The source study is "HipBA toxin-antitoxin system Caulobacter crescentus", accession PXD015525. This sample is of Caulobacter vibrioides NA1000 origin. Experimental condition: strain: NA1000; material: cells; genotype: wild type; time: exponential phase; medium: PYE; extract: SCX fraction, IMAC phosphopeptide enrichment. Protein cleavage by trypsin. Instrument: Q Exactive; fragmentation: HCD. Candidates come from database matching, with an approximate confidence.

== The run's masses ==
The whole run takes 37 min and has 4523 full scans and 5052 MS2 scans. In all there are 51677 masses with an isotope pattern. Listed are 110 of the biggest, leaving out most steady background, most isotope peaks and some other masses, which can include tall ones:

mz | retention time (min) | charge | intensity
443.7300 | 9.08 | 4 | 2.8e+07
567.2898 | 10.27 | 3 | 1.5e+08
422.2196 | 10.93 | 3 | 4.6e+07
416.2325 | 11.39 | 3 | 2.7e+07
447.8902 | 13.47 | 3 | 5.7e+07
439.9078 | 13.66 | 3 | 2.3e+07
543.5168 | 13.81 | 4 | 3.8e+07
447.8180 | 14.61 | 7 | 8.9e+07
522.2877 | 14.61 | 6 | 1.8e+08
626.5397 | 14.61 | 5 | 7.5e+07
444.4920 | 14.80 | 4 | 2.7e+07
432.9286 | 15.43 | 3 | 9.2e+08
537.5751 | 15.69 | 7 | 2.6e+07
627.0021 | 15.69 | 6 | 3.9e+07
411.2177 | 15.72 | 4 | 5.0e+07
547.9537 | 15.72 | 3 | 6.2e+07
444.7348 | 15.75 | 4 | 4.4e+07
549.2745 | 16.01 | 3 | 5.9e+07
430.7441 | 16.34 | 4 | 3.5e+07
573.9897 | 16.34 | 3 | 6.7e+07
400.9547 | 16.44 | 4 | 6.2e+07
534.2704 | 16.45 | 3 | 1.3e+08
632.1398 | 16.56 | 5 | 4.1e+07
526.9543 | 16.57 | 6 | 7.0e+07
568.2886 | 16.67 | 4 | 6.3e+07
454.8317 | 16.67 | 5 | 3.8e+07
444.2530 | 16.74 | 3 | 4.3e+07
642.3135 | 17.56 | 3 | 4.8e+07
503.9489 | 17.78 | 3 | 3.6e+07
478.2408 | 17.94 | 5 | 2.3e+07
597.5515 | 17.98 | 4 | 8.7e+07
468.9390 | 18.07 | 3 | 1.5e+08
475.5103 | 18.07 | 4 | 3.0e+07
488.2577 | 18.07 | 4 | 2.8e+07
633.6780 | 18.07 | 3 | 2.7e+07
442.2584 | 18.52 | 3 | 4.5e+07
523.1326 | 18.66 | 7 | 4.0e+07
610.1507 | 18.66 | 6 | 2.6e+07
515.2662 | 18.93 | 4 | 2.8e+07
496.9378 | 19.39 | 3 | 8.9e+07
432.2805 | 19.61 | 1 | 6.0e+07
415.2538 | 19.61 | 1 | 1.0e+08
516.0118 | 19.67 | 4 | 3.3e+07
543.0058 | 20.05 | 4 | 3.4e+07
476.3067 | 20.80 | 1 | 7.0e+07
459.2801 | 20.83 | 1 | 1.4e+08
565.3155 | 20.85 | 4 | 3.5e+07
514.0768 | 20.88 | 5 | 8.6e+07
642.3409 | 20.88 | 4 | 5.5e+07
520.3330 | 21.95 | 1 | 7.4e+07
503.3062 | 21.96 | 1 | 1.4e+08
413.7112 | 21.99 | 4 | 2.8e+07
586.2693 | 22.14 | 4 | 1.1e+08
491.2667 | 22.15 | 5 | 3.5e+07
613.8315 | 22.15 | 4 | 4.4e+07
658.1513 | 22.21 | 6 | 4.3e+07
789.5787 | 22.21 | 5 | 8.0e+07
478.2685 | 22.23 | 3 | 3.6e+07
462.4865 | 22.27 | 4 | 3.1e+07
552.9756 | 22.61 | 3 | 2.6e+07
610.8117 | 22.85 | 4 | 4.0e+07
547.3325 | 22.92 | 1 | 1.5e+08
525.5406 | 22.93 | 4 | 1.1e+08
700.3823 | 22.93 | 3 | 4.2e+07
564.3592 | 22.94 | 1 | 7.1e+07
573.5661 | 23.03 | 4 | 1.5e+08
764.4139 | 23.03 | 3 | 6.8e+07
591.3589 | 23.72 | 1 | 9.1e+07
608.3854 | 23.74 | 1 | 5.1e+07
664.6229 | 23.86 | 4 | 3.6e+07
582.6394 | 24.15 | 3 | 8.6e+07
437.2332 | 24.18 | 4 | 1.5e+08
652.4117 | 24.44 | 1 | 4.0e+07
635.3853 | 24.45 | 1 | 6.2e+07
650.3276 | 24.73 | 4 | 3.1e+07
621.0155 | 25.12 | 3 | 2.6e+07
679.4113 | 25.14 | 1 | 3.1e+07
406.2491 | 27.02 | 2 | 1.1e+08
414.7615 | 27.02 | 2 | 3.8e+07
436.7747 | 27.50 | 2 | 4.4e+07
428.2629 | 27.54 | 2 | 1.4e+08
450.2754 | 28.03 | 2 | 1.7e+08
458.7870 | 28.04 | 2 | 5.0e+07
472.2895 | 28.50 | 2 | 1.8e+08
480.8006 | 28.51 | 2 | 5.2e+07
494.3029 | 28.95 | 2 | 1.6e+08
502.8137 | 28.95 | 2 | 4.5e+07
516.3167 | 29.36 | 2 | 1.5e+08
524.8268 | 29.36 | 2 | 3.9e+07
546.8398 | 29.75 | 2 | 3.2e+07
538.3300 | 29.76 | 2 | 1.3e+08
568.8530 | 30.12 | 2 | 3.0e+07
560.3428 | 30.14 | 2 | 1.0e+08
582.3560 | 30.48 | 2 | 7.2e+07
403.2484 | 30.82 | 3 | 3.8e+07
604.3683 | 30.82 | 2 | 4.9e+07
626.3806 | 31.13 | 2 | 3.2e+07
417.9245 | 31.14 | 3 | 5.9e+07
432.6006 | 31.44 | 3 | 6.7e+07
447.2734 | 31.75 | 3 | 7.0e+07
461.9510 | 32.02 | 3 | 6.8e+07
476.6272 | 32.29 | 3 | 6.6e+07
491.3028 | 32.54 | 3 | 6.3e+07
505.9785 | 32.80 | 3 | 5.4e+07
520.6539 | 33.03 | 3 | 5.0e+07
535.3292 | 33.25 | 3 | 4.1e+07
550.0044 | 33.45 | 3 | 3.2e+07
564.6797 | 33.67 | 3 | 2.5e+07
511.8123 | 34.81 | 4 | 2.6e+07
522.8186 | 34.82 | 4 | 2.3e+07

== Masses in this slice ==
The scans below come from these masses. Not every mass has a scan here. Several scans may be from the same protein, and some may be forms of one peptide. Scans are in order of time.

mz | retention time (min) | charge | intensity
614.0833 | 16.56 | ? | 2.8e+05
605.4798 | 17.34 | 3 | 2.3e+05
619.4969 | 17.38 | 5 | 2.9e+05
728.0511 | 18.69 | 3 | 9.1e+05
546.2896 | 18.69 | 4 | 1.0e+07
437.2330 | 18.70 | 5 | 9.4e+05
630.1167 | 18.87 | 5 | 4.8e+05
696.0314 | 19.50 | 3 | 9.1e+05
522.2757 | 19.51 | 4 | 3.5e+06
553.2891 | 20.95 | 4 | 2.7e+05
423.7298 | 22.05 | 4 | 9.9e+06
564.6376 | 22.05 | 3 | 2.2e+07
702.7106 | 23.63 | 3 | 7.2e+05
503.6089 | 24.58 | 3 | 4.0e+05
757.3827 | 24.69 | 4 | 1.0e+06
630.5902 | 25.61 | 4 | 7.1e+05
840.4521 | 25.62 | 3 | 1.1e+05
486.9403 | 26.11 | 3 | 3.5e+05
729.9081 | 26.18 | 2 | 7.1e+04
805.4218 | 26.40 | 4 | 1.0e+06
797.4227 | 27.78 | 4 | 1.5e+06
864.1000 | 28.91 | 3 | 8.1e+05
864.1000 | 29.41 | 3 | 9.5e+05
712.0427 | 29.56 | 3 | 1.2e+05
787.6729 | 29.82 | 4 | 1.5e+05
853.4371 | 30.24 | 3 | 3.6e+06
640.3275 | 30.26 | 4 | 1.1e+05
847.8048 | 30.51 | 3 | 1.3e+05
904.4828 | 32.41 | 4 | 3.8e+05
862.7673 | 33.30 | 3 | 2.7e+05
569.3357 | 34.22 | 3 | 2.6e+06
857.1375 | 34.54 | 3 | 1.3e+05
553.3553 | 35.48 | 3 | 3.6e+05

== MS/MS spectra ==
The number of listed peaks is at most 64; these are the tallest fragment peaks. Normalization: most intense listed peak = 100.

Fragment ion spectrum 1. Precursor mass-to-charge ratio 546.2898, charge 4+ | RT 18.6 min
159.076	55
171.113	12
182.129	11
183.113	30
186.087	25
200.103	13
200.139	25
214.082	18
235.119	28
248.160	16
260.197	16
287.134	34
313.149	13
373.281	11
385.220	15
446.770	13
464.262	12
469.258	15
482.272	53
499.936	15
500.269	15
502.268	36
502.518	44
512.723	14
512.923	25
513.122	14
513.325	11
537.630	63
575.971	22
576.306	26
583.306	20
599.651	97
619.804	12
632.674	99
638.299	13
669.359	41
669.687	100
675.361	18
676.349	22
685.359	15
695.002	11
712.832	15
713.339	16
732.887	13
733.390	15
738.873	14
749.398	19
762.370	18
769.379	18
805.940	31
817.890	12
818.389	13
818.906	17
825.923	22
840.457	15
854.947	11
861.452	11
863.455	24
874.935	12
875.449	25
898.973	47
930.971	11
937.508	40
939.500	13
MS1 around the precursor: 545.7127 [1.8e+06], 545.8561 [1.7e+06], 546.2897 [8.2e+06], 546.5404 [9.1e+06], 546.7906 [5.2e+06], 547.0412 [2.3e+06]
Putative IDs: {"SAQVADLGGRYGDRHPELLK": "90%"}
Source protein: non-specific protein-tyrosine kinase (CCNA_00163, A0A0H3C4L4)
Labelled peaks:
y17^3+	632.674
y16^3+	599.651
y14^3+	537.630
b2	159.076
y16^2+	898.973
b3	287.134
y14^2+	805.940
y15^3+ M+1	576.306
y15^2+	863.455
y15^3+	575.971
y13^2+	749.398
y18^3+	675.361
y2	260.197
y13^3+ M+1	500.269
y13^3+	499.936
y7^2+	446.770
y17-H2O^2+	939.500
y3	373.281
y15-NH3^2+	854.947

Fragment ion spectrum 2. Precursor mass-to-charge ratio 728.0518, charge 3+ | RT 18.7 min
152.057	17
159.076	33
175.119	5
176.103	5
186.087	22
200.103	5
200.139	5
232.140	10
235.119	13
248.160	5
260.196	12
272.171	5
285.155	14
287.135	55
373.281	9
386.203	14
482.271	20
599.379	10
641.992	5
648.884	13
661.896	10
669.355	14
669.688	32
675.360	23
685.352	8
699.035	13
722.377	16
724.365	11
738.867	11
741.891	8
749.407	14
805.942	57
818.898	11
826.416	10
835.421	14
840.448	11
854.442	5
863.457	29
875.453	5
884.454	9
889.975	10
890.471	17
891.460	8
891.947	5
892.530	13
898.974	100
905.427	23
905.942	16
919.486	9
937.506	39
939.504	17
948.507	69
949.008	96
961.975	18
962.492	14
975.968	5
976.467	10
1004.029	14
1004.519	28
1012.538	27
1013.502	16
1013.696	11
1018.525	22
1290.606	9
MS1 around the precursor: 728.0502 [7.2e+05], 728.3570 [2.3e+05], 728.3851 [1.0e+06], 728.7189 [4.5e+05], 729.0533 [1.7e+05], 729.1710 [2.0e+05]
The same neutral mass as scan 1, at another charge and at about the same time. The peaks in common include that scan's b3, y2, y3, y13^2+, y14^2+, y15^2+, y16^2+ and y18^3+.
Putative IDs: {"SAQVADLGGRYGDRHPELLK": "99%"}
Source protein: non-specific protein-tyrosine kinase (CCNA_00163, A0A0H3C4L4)
Labelled peaks:
y16^2+	898.974
y17^2+ M+1	949.008
y17^2+	948.507
y14^2+	805.942
b3	287.135
b2	159.076
y15^2+	863.457
y18^2+	1012.538
b17^2+	905.427
y18^3+	675.360
b19^2+	1018.525
b18^2+	961.975
y16-H2O^2+ M+1	890.471
y17-H2O^2+	939.504
precursor-NH3^3+	722.377
b4	386.203
y13^2+	749.407
y18-NH3^2+	1004.029
internal HP	235.119
y19^3+	699.035
y7	892.530
y2	260.196
b8-H2O	724.365
y5	599.379
y16-H2O^2+	889.975
y3	373.281
b13	1290.606
b7	685.352
internal AQ	200.103
y15-H2O^2+	854.442

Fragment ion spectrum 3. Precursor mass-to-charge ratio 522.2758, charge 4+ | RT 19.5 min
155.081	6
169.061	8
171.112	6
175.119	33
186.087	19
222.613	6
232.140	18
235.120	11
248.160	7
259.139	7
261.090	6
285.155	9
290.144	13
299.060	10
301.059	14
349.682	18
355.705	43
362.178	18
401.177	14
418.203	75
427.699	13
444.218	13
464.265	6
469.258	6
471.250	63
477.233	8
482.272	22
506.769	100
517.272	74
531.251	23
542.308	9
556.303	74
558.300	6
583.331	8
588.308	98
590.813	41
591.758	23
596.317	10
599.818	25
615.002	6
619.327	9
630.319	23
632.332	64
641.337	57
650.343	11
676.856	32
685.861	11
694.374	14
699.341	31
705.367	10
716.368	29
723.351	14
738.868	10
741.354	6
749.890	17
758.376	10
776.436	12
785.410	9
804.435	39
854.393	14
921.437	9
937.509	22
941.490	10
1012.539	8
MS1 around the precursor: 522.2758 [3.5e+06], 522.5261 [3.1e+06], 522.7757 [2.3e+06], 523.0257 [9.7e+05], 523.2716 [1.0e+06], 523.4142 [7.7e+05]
Putative IDs: {"RGVSTGFVHAVSTAQAVQDR": "99%"}
Source protein: Conserved hypothetical cytosolic protein (CCNA_01109, A0A0H3C8N6)
Labelled peaks:
b10^2+	506.769
y5	588.308
y3	418.203
b11^2+	556.303
y4	517.272
b9^2+	471.250
b13-H2O^2+	641.337
b12-H2O^2+	590.813
b8	804.435
y1	175.119
b14-H2O^2+	676.856
y6-NH3	699.341
y6	716.368
b12^2+	599.818
y6-H2O^2+	349.682
b15^2+	749.890
y3-NH3	401.177
y2	290.144
a8	776.436
b14^2+	685.861
b13^2+	650.343
b7	705.367
b9	941.490
b16^2+	785.410
b10	1012.539
y4^2+	259.139
internal AV	171.112
b6	558.300

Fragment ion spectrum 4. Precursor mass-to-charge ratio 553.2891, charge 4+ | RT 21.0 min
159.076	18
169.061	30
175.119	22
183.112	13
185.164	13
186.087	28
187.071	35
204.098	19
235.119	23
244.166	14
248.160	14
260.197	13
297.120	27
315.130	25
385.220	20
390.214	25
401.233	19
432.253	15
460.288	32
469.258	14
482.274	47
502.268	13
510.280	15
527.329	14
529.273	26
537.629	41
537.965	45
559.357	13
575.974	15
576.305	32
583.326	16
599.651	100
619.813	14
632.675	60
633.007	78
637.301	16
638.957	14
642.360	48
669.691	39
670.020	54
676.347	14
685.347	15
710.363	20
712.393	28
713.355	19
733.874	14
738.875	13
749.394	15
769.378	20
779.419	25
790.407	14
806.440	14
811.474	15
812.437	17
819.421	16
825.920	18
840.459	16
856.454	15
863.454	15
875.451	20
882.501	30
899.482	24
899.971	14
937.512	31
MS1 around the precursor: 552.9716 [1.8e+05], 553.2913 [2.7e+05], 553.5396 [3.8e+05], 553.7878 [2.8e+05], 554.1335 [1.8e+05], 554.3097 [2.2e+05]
Putative IDs: {"(fo)-SAQVADLGGRYGDRHPELLK": "35%", "other": "65%"}
Source protein: non-specific protein-tyrosine kinase (CCNA_00163, A0A0H3C4L4), if the peptide is right
Labelled peaks:
y16^3+	599.651
y17^3+ M+1	633.007
y17^3+	632.675
y14^3+ M+1	537.965
y14^3+	537.629
b2	187.071
b2-H2O	169.061
b3-H2O	297.120
b3	315.130
a2	159.076
y13^2+	749.394
y15^2+	863.454
y15^3+	575.974
y2	260.197

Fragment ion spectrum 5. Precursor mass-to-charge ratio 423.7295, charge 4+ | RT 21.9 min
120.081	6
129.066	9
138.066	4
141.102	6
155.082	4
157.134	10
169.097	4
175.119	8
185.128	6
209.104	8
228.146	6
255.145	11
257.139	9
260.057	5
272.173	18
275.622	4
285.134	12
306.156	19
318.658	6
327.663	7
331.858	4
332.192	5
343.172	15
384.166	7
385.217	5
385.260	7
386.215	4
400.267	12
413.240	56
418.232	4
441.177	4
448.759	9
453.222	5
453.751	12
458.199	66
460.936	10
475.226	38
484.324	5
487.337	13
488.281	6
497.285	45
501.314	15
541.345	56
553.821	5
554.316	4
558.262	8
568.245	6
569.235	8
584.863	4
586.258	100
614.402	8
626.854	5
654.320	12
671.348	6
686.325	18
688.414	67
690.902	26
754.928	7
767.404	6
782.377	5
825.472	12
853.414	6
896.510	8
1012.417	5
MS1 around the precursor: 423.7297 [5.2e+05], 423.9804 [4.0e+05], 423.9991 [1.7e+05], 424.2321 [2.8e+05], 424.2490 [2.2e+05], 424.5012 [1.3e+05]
Putative IDs: {"RADDQLPAHFGVLPR": "99%"}
Source protein: Conserved hypothetical cytosolic protein (CCNA_01109, A0A0H3C8N6)
Labelled peaks:
b5	586.258
y6	688.414
b4	458.199
y5	541.345
y7^2+	413.240
y9^2+	497.285
internal PAH	306.156
y2	272.173
b3	343.172
internal HF	285.134
y7	825.472
y2-NH3	255.145
y8^2+	448.759
internal HF-CO	257.139
internal AH	209.104
y1	175.119
y8	896.510
a5	558.262
b5-NH3	569.235
b2	228.146
internal PA-CO	141.102
b5-H2O	568.245
imm. F	120.081
internal PAHF	453.222
y10^2+	553.821
y9^3+ M+1	332.192
y4	484.324
y9^3+	331.858
b4-NH3	441.177
internal PA	169.097

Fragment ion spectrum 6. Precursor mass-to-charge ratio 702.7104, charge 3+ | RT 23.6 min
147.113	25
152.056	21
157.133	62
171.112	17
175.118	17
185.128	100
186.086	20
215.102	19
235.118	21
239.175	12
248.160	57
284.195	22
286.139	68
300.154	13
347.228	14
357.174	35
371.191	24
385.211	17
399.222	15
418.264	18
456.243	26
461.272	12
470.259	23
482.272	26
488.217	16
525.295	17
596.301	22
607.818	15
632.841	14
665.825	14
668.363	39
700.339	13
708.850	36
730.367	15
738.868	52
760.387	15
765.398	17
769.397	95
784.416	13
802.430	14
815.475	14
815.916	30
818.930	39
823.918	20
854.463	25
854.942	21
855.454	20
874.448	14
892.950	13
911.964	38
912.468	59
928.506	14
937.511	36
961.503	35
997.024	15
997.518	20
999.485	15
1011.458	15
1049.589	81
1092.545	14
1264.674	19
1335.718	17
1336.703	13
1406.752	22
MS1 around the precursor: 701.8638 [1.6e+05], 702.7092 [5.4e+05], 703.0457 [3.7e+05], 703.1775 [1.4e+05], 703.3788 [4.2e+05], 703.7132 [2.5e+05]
Putative IDs: {"IAVDAVMAASQPHHFLAVTK": "99%"}
Source protein: Phospho-2-dehydro-3-deoxyheptonate aldolase (CCNA_01463, A0A0H3C6M7)
Labelled peaks:
b2	185.128
y14^2+	769.397
y9	1049.589
internal AVD	286.139
a2	157.133
y17^2+ M+1	912.468
y2	248.160
y12^2+	668.363
y15^2+	818.930
y17^2+	911.964
y18^2+	961.503
internal AVDA	357.174
y1	147.113
b5	470.259
y13	1406.752
b3	284.195
internal PH	235.118
y19^2+ M+1	997.518
internal VD	215.102
y11	1264.674
y4	418.264
y12	1335.718
internal AV	171.112
y9^2+	525.295
b4	399.222
y14-H2O^2+	760.387
y19^2+	997.024
y11^2+	632.841
y7	815.475
y3	347.228

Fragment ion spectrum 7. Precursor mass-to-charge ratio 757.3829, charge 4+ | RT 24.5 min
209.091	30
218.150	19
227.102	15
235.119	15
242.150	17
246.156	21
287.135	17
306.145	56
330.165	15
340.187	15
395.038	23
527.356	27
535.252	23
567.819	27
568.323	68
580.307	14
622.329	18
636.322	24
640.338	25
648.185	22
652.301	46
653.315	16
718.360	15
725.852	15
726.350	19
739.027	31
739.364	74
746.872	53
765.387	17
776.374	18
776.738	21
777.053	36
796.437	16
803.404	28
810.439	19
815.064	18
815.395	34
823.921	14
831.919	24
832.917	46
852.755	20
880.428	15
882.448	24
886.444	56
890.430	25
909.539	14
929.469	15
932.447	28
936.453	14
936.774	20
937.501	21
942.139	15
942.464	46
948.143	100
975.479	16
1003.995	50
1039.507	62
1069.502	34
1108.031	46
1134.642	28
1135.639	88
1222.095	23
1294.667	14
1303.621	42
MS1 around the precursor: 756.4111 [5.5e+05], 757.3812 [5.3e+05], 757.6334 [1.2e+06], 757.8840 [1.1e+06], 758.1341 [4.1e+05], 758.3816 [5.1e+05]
Putative IDs: {"ALGQTIDIHAGGIDLTFPHHENEVAQSR": "99%"}
Source protein: Cysteine--tRNA ligase (cysS, B8GZS3)
Labelled peaks:
y26^3+	948.143
y20^3+ M+1	739.364
y19^2+	1039.507
y24^3+	886.444
y18^2+	1003.995
y11^2+	652.301
y14^2+	832.917
y20^2+	1108.031
y11	1303.621
y9	1069.502
y22^3+ M+1	815.395
y20^3+	739.027
y7	803.404
y8	932.447
y15^2+	890.430
y22^2+	1222.095
y9^2+	535.252
y23^3+	852.755
y12^2+ M+1	726.350
y22^3+	815.064
y13^2+	776.374
internal GQT	287.135
b3	242.150
y17^2+	975.479
internal PH	235.119
internal TID	330.165
y12^2+	725.852
y14-H2O^2+	823.921

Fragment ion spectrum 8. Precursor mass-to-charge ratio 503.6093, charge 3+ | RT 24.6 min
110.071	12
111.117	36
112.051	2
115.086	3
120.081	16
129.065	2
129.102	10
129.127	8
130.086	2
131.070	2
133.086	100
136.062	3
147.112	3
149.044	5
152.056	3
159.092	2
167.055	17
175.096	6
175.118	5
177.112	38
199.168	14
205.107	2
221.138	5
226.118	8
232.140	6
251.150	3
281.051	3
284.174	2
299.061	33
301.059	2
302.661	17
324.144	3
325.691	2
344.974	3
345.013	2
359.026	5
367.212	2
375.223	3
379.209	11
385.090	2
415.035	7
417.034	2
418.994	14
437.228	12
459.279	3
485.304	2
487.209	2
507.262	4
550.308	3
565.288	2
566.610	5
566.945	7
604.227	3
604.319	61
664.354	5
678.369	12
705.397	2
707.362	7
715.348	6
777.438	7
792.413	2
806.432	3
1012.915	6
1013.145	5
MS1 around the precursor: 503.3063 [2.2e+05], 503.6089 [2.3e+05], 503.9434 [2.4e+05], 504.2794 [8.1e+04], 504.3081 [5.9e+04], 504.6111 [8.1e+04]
Putative IDs: {"IWHLQVQPQFGR": "99%"}
Source protein: Uncharacterized protein (CCNA_00318, A0A0H3C499)
Labelled peaks:
y5	604.319
y5^2+	302.661
imm. F	120.081
b5	678.369
imm. H	110.071
b3	437.228
y3	379.209
b6	777.438
y6-NH3	715.348
y2	232.140
y1	175.118
y4	507.262
b4	550.308
imm. W	159.092
internal WHLQ	565.288

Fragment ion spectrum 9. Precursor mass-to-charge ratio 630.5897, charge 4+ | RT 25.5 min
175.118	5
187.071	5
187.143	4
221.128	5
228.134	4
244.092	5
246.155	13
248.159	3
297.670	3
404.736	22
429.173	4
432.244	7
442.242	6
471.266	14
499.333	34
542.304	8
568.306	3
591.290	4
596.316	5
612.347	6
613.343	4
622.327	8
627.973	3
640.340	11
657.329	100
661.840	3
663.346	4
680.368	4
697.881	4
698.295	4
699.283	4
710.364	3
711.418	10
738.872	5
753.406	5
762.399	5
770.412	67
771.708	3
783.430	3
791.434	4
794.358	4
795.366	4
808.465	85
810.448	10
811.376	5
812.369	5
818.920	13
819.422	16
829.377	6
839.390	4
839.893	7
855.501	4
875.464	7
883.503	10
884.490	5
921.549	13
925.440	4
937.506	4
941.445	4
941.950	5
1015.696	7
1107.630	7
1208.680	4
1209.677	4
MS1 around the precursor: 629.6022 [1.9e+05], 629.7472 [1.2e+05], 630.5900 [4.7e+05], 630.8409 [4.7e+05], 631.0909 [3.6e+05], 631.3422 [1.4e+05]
Putative IDs: {"RAATAADLINENATWLPPDPVRK": "99%"}
Source protein: Uncharacterized protein (CCNA_00318, A0A0H3C499)
Labelled peaks:
b7	657.329
y7	808.465
b8	770.412
y4	499.333
y7^2+	404.736
y14^2+ M+1	819.422
b5	471.266
y14^2+	818.920
y8	921.549
y6	711.418
b9	883.503
b6	542.304
y9	1107.630
y15^2+	875.464
internal NE	244.092
internal AD	187.071
y10 M+1	1209.677
y7-NH3	791.434
internal IN	228.134
internal NENA	429.173
y10	1208.680
a9	855.501

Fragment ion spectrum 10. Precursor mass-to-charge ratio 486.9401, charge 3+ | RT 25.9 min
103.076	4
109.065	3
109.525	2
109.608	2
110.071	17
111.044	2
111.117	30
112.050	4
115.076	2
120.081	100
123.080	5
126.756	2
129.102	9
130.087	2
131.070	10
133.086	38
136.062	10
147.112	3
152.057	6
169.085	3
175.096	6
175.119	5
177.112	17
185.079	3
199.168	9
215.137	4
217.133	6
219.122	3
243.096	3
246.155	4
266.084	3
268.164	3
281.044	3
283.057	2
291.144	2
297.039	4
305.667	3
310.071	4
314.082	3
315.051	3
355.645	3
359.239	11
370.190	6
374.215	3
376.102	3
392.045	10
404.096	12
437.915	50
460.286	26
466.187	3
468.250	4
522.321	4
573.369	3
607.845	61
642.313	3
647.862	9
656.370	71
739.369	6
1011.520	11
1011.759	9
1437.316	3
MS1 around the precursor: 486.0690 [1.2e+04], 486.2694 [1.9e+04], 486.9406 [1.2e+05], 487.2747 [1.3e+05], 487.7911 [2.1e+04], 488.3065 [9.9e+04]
Putative IDs: {"FPGDRLAELTLAR": "99%"}
Source protein: MA superfamily peptidase (CCNA_01122, A0A0H3C6I6)
Labelled peaks:
imm. F	120.081
y12^2+	656.370
y11^2+	607.845
y12^3+	437.915
y4	460.286
y3	359.239
y12-NH3^2+	647.862
a2	217.133
y1	175.119
y2	246.155
internal LT	215.137
y5	573.369

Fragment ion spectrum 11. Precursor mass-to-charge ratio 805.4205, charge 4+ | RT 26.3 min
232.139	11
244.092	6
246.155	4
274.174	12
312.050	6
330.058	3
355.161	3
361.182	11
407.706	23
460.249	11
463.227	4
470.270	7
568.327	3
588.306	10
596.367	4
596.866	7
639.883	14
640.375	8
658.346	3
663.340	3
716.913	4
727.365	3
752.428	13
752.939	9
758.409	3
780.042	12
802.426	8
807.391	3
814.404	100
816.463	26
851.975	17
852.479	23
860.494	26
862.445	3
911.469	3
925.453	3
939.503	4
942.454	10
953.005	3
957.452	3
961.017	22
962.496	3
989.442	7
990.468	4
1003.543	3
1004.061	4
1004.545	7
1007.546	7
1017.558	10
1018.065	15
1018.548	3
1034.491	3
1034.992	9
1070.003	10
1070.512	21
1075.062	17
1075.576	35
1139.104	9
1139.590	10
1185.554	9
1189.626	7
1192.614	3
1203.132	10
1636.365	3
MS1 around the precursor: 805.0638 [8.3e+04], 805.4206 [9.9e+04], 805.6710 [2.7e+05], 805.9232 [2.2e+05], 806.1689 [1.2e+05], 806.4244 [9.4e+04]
Putative IDs: {"VRVDLERLPLSPGAQAW(diox)LDQQPEQVEGR": "90%"}
Source protein: Thiamine-monophosphate kinase (thiL, Q9A8J2)
Labelled peaks:
y7	814.404
b15^2+	816.463
b16^2+ M+1	852.479
y7^2+	407.706
b17^2+	961.017
y9	1070.512
b16^2+	851.975
b19^2+	1075.062
b18^2+ M+1	1018.065
b11^2+	639.883
b14^2+	752.428
y2	232.139
y3	361.182
y4	460.249
b18^2+	1017.558
b21^2+	1203.132
y8	942.454
y5	588.306
b20^2+	1139.104
y10	1185.554
b21^3+	802.426
b4	470.270
internal DQ	244.092
b13^2+	716.913
y8-NH3^2+	463.227
b10^2+	596.367
internal QPE	355.161
b16^3+	568.327
y8-NH3	925.453

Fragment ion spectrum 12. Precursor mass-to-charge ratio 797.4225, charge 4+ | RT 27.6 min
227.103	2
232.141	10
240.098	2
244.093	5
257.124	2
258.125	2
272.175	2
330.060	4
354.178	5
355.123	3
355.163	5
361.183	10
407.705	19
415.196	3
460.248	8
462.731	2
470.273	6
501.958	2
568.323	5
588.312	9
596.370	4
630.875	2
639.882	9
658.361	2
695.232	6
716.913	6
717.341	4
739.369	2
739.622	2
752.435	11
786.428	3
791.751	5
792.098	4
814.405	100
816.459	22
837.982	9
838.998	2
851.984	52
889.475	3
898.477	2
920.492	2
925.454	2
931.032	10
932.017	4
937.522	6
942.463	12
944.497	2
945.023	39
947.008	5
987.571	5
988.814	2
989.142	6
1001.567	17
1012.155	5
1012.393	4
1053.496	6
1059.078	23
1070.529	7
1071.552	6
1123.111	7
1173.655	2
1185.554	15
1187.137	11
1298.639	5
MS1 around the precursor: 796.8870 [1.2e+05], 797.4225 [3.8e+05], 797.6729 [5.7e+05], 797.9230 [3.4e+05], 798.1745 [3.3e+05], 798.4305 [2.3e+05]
Compared with scan 11, this peptide measures about 31.99 Da lighter. Shared peaks include that scan's y3, y4, y5, y7, y7^2+, y8, y9 and y10. Moved by the same mass, divided by the ion's charge: that scan's b17^2+ to 945.023, b18^2+ to 1001.567, b19^2+ to 1059.078, b20^2+ to 1123.111, b21^2+ to 1187.137.
Putative IDs: {"VRVDLERLPLSPGAQAWLDQQPEQVEGR": "99%"}
Source protein: Thiamine-monophosphate kinase (thiL, Q9A8J2)
Labelled peaks:
y7	814.405
b16^2+	851.984
b17^2+	945.023
b19^2+	1059.078
b15^2+	816.459
y7^2+	407.705
b18^2+	1001.567
y10	1185.554
y8	942.463
b21^2+	1187.137
b14^2+	752.435
y3	361.183
y2	232.141
b11^2+	639.882
y5	588.312
y4	460.248
b20^2+	1123.111
y9	1070.529
y9-NH3	1053.496
b13^2+	716.913
b4	470.273
internal DQ	244.093
internal QPE	355.163
y11	1298.639
b16^3+	568.323
b21^3+	791.751
internal QQP	354.178
y6	717.341
b10^2+	596.370
internal WLD	415.196
b11-H2O^2+	630.875
b14^3+	501.958
internal AW	258.125
internal QQ	257.124
y8-H2O^2+	462.731
internal PE	227.103

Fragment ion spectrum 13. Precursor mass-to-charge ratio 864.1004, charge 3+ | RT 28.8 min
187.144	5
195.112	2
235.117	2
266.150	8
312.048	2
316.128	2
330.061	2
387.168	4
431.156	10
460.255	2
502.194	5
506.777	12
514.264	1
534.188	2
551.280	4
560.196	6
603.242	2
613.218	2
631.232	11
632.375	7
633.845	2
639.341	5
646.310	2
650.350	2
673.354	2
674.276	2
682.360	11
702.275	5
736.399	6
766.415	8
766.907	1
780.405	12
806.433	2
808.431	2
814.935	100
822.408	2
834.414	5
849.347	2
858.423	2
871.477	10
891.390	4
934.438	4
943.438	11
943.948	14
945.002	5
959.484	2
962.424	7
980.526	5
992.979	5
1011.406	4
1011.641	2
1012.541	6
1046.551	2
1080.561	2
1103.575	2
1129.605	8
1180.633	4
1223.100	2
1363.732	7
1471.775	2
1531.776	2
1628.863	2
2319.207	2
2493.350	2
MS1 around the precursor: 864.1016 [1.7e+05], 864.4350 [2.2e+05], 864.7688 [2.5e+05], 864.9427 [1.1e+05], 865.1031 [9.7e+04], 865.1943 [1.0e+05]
Putative IDs: {"APW(diox)DEAFLPPAPHWQGASQALIR": "40%", "other": "60%"}
Source protein: Peptidase, M14 family (CCNA_00313, A0A0H3C5L8), if the peptide is right
Labelled peaks:
y15^2+	814.935
b17-H2O^2+ M+1	943.948
b17-H2O^2+	943.438
y12^2+	682.360
b5	631.232
y16^2+	871.477
internal PW(diox)D	431.156
y10	1129.605
y14^2+	766.415
internal PPA	266.150
b8	962.424
y12	1363.732
internal PW(diox)DE	560.196
y17^2+	945.002
y18^2+	980.526
b4	502.194
b6	702.275
b3	387.168
y15	1628.863
b7	849.347
internal PH	235.117
a5	603.242
precursor-NH3^3+	858.423
internal PW(diox)	316.128
y15-NH3^2+	806.433
y11^2+	633.845
internal PP	195.112
b5-H2O	613.218
a6	674.276
y12-H2O^2+	673.354

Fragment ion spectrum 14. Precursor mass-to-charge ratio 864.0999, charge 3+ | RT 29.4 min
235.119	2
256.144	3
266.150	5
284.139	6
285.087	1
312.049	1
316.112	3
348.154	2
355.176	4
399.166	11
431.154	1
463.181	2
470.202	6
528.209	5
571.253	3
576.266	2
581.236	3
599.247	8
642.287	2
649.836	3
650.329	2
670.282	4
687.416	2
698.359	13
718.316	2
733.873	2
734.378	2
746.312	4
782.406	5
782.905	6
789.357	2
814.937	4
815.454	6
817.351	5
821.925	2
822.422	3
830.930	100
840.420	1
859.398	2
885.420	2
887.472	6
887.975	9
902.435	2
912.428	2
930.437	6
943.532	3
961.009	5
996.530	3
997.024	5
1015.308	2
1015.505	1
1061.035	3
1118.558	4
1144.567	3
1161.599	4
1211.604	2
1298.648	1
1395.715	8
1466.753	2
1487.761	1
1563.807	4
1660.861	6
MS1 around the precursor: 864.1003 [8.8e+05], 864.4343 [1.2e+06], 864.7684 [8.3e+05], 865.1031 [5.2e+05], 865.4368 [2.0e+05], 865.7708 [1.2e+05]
Putative IDs: {"APWDEAFLPPAPHW(diox)QGASQALIR": "90%"}
Source protein: Peptidase, M14 family (CCNA_00313, A0A0H3C5L8)
Labelled peaks:
y15^2+	830.930
y12^2+	698.359
internal PWD	399.166
y16^2+ M+1	887.975
b5	599.247
y12	1395.715
y15	1660.861
b8	930.437
y16^2+	887.472
b4	470.202
internal PW	284.139
y14^2+ M+1	782.905
internal PWDE	528.209
internal PPA	266.150
y18^2+ M+1	997.024
y17^2+	961.009
y14^2+	782.406
b7	817.351
y10	1161.599
b6	670.282
y20^2+	1118.558
y14	1563.807
internal PWDEAF	746.312
b3	355.176
y11^2+	649.836
y18^2+	996.530
y9	943.532
y19^2+	1061.035
y15-NH3^2+	822.422
internal PW-CO	256.144
internal DEA	316.112
b5-H2O	581.236
a5	571.253
y10-NH3	1144.567
y15-H2O^2+	821.925
y21^2+	1211.604
y13^2+ M+1	734.378
a7	789.357
internal DEAF	463.181
a8	902.435
y6	687.416
internal PH	235.119
a6	642.287
internal EAF	348.154
y13	1466.753
b8-H2O	912.428
y13^2+	733.873
internal WDE	431.154
y22^3+	840.420
y11	1298.648

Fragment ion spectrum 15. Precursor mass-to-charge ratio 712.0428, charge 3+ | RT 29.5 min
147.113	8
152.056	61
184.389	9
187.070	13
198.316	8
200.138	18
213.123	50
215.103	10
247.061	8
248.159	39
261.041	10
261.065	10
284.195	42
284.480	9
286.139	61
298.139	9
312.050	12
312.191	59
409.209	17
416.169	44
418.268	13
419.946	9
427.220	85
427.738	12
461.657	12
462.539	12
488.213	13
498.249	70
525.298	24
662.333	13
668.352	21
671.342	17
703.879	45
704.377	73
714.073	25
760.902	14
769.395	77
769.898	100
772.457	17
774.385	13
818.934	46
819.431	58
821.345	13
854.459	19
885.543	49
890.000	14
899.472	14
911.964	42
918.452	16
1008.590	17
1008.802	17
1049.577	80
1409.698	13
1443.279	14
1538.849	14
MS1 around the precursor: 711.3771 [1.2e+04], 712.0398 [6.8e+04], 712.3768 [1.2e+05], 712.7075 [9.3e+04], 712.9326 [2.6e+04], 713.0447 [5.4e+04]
Relative to scan 6, this peptide measures about 28.00 Da heavier. The peaks in common include that scan's y2, y4, y9, y9^2+, y12^2+, y14^2+, y15^2+ and y17^2+. Shifted by that mass: that scan's b2 to 213.123, b3 to 312.191, b4 to 427.220, b5 to 498.249.
Putative IDs: {"(fo)-IAVDAVMAASQPHHFLAVTK": "85%", "other": "15%"}
Source protein: Phospho-2-dehydro-3-deoxyheptonate aldolase (CCNA_01463, A0A0H3C6M7)
Labelled peaks:
y14^2+ M+1	769.898
b4	427.220
y9	1049.577
y14^2+	769.395
y13^2+ M+1	704.377
b5	498.249
internal AVD	286.139
b3	312.191
y15^2+ M+1	819.431
b2	213.123
y15^2+	818.934
y13^2+	703.879
a3	284.195
y17^2+	911.964
y2	248.159
y9^2+	525.298
y12^2+	668.352
y16^2+	854.459
b4-H2O	409.209
y14-NH3^2+	760.902
internal DA	187.070
y4	418.268
internal VD	215.103
y1	147.113

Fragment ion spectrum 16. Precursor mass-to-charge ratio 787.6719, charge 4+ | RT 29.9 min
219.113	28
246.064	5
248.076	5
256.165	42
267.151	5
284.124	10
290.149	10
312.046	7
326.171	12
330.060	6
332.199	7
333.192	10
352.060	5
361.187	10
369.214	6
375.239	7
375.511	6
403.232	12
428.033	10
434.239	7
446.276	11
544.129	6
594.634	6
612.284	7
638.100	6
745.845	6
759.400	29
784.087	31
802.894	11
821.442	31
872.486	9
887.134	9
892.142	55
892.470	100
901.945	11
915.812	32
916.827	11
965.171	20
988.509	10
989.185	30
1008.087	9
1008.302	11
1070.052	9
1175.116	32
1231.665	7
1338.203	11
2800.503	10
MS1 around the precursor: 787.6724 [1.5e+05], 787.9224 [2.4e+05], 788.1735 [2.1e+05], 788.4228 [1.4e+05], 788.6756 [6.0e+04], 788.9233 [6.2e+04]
Putative IDs: {"ALAFAPDLPNAWRKPEGQDVVLPEVTWK": "90%"}
Source protein: NADH-dependent flavin oxidoreductase (CCNA_03179, A0A0H3CAY7)
Labelled peaks:
y23^3+ M+1	892.470
y23^3+	892.142
b3	256.165
y20^2+	1175.116
y24^3+	915.812
y21^3+	821.442
y6	759.400
internal PDL	326.171
b4	403.232
y26^3+	988.509
internal AFA	290.149
y2	333.192
internal APD	284.124
y7	872.486
y21^2+	1231.665
a4	375.239
internal LAF	332.199
y3	434.239

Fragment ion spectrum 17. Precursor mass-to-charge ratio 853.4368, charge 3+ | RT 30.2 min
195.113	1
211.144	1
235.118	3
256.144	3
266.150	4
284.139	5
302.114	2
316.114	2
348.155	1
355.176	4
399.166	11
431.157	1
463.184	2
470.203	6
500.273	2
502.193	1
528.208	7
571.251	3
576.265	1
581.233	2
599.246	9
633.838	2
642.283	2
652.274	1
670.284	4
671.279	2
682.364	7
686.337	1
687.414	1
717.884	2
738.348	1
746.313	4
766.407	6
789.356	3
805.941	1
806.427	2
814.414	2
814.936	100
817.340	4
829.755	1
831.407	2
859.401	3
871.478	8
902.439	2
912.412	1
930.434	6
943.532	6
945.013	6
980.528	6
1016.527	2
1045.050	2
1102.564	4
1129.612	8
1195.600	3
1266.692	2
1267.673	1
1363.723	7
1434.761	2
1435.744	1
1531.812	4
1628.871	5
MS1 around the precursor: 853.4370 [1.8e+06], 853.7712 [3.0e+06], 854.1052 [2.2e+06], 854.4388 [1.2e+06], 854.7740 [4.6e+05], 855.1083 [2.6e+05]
Against scan 14, this peptide measures about 31.99 Da lighter. Recurring here: scan 14's b3, b4, b5, b6, b8, y6 and y9. Shifted by that mass, divided by the ion's charge: that scan's y10 to 1129.612, y11^2+ to 633.838, y12 to 1363.723, y12^2+ to 682.364, y13 to 1434.761.
Putative IDs: {"APWDEAFLPPAPHWQGASQALIR": "99%"}
Source protein: Peptidase, M14 family (CCNA_00313, A0A0H3C5L8)
Labelled peaks:
y15^2+	814.936
internal PWD	399.166
b5	599.246
y16^2+	871.478
y10	1129.612
y12^2+	682.364
y12	1363.723
internal PWDE	528.208
y9	943.532
y18^2+	980.528
y17^2+	945.013
b8	930.434
y14^2+	766.407
b4	470.203
y15	1628.871
internal PW	284.139
b6	670.284
internal PPA	266.150
internal PWDEAF	746.313
y20^2+	1102.564
y14	1531.812
b3	355.176
internal PH	235.118
a5	571.251
internal PW-CO	256.144
a8	902.439
y11^2+	633.838
internal DEA	316.114
y19^2+	1045.050
y13^2+	717.884
y15-NH3^2+	806.427
y13	1434.761
b5-H2O	581.233
internal DEAF	463.184
internal WD	302.114
b6-H2O	652.274
y22^3+	829.755
internal EAF	348.155
internal LP	211.144
internal WDE	431.157
internal PPAPHW	686.337
internal PP	195.113
y6	687.414
internal WDEA	502.193

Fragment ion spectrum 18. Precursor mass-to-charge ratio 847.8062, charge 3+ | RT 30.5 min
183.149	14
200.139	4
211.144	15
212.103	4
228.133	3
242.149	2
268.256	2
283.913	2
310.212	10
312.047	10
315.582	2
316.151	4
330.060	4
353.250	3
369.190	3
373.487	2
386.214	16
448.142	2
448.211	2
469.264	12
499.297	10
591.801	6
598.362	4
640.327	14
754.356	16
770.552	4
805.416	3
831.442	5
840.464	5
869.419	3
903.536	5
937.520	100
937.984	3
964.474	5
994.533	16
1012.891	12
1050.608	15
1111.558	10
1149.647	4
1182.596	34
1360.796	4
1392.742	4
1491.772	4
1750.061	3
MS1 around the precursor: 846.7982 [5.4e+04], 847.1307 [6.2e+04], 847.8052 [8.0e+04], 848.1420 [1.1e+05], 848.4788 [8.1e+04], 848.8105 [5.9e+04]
Putative IDs: {"MLTAAHEPLFAPLVLPNGAVLPNR": "99%"}
Source protein: NADH-dependent flavin oxidoreductase (CCNA_03179, A0A0H3CAY7)
Labelled peaks:
y9	937.520
b11	1182.596
b7	754.356
y3	386.214
internal PL	211.144
y10	1050.608
internal PL-CO	183.149
b12^2+	640.327
y9^2+	469.264
internal PLV	310.212
b10	1111.558
y4	499.297
b11^2+	591.801
y8	840.464
y5	598.362
internal PN	212.103
b13	1392.742
y3-NH3	369.190
internal GAV	228.133

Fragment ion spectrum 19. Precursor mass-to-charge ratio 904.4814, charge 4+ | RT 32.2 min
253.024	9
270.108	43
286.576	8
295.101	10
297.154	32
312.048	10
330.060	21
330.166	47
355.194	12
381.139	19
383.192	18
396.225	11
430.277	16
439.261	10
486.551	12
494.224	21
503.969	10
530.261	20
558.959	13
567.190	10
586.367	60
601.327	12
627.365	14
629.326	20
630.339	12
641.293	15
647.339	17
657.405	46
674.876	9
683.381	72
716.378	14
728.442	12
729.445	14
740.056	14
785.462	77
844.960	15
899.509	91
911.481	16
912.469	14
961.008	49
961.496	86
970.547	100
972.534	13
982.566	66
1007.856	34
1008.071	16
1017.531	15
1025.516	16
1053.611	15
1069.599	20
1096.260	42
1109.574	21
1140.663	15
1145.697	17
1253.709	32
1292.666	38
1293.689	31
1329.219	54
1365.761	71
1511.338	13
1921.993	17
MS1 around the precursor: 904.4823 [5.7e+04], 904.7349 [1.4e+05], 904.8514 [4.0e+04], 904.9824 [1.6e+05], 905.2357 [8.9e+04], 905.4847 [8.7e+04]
Putative IDs: {"TVEPGDLFVPLVGVRDGHDFVPQAVANGAAGVLAAR": "90%"}
Source protein: UDP-N-acetylmuramoyl-tripeptide--D-alanyl-D-alanine ligase (murF, A0A0H3C9K8)
Labelled peaks:
y11	970.547
y10	899.509
y9	785.462
y15^2+	683.381
y15	1365.761
y6	586.367
y27^2+	1329.219
y20^2+	961.008
b3	330.166
y7	657.405
internal PGD	270.108
internal PQA	297.154
internal PGDLF	530.261
internal PGDLFV	629.326
internal VEPG	383.192
y4	430.277
b18^3+	630.339
y8	728.442
internal VPQA	396.225
y15-NH3^2+	674.876

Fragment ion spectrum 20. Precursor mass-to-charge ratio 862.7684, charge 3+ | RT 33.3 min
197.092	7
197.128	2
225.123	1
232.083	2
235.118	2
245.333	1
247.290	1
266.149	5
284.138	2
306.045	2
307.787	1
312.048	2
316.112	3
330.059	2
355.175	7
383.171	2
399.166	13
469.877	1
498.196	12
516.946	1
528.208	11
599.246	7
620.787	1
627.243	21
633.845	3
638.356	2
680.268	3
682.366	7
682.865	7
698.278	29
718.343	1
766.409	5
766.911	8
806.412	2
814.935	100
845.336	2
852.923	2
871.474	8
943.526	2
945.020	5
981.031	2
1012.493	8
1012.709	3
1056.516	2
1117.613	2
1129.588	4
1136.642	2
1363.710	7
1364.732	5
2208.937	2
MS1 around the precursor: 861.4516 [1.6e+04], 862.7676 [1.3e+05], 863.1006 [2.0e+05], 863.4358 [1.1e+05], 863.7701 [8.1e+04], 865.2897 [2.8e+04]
Relative to scan 17, this peptide measures about 27.99 Da heavier. The peaks in common include that scan's y9, y11^2+, y12, y12^2+, y14^2+, y15^2+, y16^2+ and y17^2+. Moved by the same mass: scan 17's b3 to 383.171, b4 to 498.196, b5 to 627.243, b6 to 698.278.
Putative IDs: {"(fo)-APWDEAFLPPAPHWQGASQALIR": "90%"}
Source protein: Peptidase, M14 family (CCNA_00313, A0A0H3C5L8)
Labelled peaks:
y15^2+	814.935
b6	698.278
b5	627.243
internal PWD	399.166
b4	498.196
internal PWDE	528.208
y14^2+ M+1	766.911
y16^2+	871.474
y12^2+ M+1	682.865
b2	197.092
a5	599.246
a3	355.175
y12^2+	682.366
y12	1363.710
y17^2+	945.020
internal PPA	266.149
y14^2+	766.409
y11^2+	633.845
internal DEA	316.112
b6-H2O	680.268
b3	383.171
b7	845.336
internal PH	235.118
internal PW	284.138
y9	943.526
y15-NH3^2+	806.412

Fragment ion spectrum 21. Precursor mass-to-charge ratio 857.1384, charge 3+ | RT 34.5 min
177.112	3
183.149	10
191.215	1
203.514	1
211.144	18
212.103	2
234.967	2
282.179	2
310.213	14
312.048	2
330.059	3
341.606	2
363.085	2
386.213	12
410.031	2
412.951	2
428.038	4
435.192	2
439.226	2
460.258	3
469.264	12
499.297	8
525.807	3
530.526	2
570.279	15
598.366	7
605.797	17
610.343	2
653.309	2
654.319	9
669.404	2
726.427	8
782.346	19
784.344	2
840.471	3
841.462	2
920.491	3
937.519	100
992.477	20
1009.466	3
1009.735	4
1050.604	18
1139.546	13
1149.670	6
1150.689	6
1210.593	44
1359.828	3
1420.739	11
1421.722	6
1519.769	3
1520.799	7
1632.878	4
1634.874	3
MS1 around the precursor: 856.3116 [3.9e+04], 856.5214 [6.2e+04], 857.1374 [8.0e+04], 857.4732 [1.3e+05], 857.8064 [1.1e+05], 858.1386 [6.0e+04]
Against scan 18, the neutral mass is about 28.00 Da heavier. Shared peaks include scan 18's y3, y4, y5, y8, y9, y9^2+ and y10. Shifted by that mass, divided by the ion's charge: scan 18's b7 to 782.346, b10 to 1139.546, b11 to 1210.593, b11^2+ to 605.797, b12^2+ to 654.319.
Putative IDs: {"(fo)-MLTAAHEPLFAPLVLPNGAVLPNR": "60%", "MLT(fo)AAHEPLFAPLVLPNGAVLPNR": "5%", "other": "35%"}
Source protein: NADH-dependent flavin oxidoreductase (CCNA_03179, A0A0H3CAY7), if the peptide is right
Labelled peaks under the best match:
y9	937.519
b11	1210.593
b9	992.477
b7	782.346
internal PL	211.144
y10	1050.604
b11^2+	605.797
b10^2+	570.279
internal PLV	310.213
b10	1139.546
y9^2+	469.264
y3	386.213
b13	1420.739
internal PL-CO	183.149
b12^2+	654.319
y7	726.427
y4	499.297
y5	598.366
y11	1149.670
b15	1632.878
y8	840.471
y9-NH3	920.491
y10^2+	525.807
b14	1519.769
y13	1359.828
b6	653.309
internal PN	212.103
internal PNGAV	439.226
y6	669.404
internal APL	282.179

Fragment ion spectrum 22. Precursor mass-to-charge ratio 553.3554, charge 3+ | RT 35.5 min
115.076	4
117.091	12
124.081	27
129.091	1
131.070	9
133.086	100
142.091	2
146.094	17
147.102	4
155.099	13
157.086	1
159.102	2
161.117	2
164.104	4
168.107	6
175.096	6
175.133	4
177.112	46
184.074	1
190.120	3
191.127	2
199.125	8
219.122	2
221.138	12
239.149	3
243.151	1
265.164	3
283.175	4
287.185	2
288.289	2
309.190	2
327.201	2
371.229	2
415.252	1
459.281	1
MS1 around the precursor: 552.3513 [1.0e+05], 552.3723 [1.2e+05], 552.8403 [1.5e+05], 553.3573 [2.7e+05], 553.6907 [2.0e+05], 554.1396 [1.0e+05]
Putative IDs: unidentified

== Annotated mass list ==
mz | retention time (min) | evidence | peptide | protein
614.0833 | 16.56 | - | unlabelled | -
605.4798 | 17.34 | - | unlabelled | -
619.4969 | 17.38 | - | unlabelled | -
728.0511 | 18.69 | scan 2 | SAQVADLGGRYGDRHPELLK | non-specific protein-tyrosine kinase (A0A0H3C4L4)
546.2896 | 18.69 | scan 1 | SAQVADLGGRYGDRHPELLK | non-specific protein-tyrosine kinase (A0A0H3C4L4)
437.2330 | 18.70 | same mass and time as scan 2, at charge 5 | SAQVADLGGRYGDRHPELLK | non-specific protein-tyrosine kinase (A0A0H3C4L4)
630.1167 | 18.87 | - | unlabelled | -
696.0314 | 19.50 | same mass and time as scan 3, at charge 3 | RGVSTGFVHAVSTAQAVQDR | Conserved hypothetical cytosolic protein (A0A0H3C8N6)
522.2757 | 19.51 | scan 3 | RGVSTGFVHAVSTAQAVQDR | Conserved hypothetical cytosolic protein (A0A0H3C8N6)
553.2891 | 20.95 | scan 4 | (fo)-SAQVADLGGRYGDRHPELLK (only a guess) | non-specific protein-tyrosine kinase (A0A0H3C4L4), if the peptide is right
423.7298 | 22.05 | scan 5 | RADDQLPAHFGVLPR | Conserved hypothetical cytosolic protein (A0A0H3C8N6)
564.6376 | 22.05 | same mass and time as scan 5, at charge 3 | RADDQLPAHFGVLPR | Conserved hypothetical cytosolic protein (A0A0H3C8N6)
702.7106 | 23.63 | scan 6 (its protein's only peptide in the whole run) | IAVDAVMAASQPHHFLAVTK | Phospho-2-dehydro-3-deoxyheptonate aldolase (A0A0H3C6M7) (rests on one peptide)
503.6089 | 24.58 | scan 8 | IWHLQVQPQFGR | Uncharacterized protein (A0A0H3C499)
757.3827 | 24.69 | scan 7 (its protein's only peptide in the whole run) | ALGQTIDIHAGGIDLTFPHHENEVAQSR | cysS (rests on one peptide)
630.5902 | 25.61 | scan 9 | RAATAADLINENATWLPPDPVRK | Uncharacterized protein (A0A0H3C499)
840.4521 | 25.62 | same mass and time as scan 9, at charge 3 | RAATAADLINENATWLPPDPVRK | Uncharacterized protein (A0A0H3C499)
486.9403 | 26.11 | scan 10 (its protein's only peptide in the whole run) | FPGDRLAELTLAR | MA superfamily peptidase (A0A0H3C6I6) (rests on one peptide)
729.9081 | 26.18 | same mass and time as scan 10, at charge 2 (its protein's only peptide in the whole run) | FPGDRLAELTLAR | MA superfamily peptidase (A0A0H3C6I6) (rests on one peptide)
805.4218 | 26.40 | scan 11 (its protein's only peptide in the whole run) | VRVDLERLPLSPGAQAW(diox)LDQQPEQVEGR | thiL (rests on one peptide)
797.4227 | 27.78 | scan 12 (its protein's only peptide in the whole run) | VRVDLERLPLSPGAQAWLDQQPEQVEGR | thiL (rests on one peptide)
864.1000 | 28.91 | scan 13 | APW(diox)DEAFLPPAPHWQGASQALIR (only a guess) | Peptidase, M14 family (A0A0H3C5L8), if the peptide is right
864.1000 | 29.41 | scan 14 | APWDEAFLPPAPHW(diox)QGASQALIR | Peptidase, M14 family (A0A0H3C5L8)
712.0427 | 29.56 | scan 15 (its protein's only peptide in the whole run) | (fo)-IAVDAVMAASQPHHFLAVTK | Phospho-2-dehydro-3-deoxyheptonate aldolase (A0A0H3C6M7) (rests on one peptide)
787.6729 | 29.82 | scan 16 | ALAFAPDLPNAWRKPEGQDVVLPEVTWK | NADH-dependent flavin oxidoreductase (A0A0H3CAY7)
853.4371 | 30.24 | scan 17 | APWDEAFLPPAPHWQGASQALIR | Peptidase, M14 family (A0A0H3C5L8)
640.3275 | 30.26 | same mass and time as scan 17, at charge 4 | APWDEAFLPPAPHWQGASQALIR | Peptidase, M14 family (A0A0H3C5L8)
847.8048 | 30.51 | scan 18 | MLTAAHEPLFAPLVLPNGAVLPNR | NADH-dependent flavin oxidoreductase (A0A0H3CAY7)
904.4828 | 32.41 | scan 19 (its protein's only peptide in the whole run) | TVEPGDLFVPLVGVRDGHDFVPQAVANGAAGVLAAR | murF (rests on one peptide)
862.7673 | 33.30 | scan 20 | (fo)-APWDEAFLPPAPHWQGASQALIR | Peptidase, M14 family (A0A0H3C5L8)
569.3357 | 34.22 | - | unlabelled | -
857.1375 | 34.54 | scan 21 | (fo)-MLTAAHEPLFAPLVLPNGAVLPNR (uncertain) | NADH-dependent flavin oxidoreductase (A0A0H3CAY7), if the peptide is right
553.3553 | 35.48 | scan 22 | unlabelled | -

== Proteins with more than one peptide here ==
- Scans 3 and 5: 2 peptides of Conserved hypothetical cytosolic protein (CCNA_01109, A0A0H3C8N6). These scans cover residues 170-189 and 345-359 of its 596 residues.
- Scans 8 and 9: 2 peptides of Uncharacterized protein (CCNA_00318, A0A0H3C499). These scans cover residues 174-196 and 205-216 of its 319 residues.
- Scans 16 and 18: 2 peptides of NADH-dependent flavin oxidoreductase (CCNA_03179, A0A0H3CAY7). These scans cover residues 1-24 and 340-367 of its 425 residues. Scan 21 may belong here too.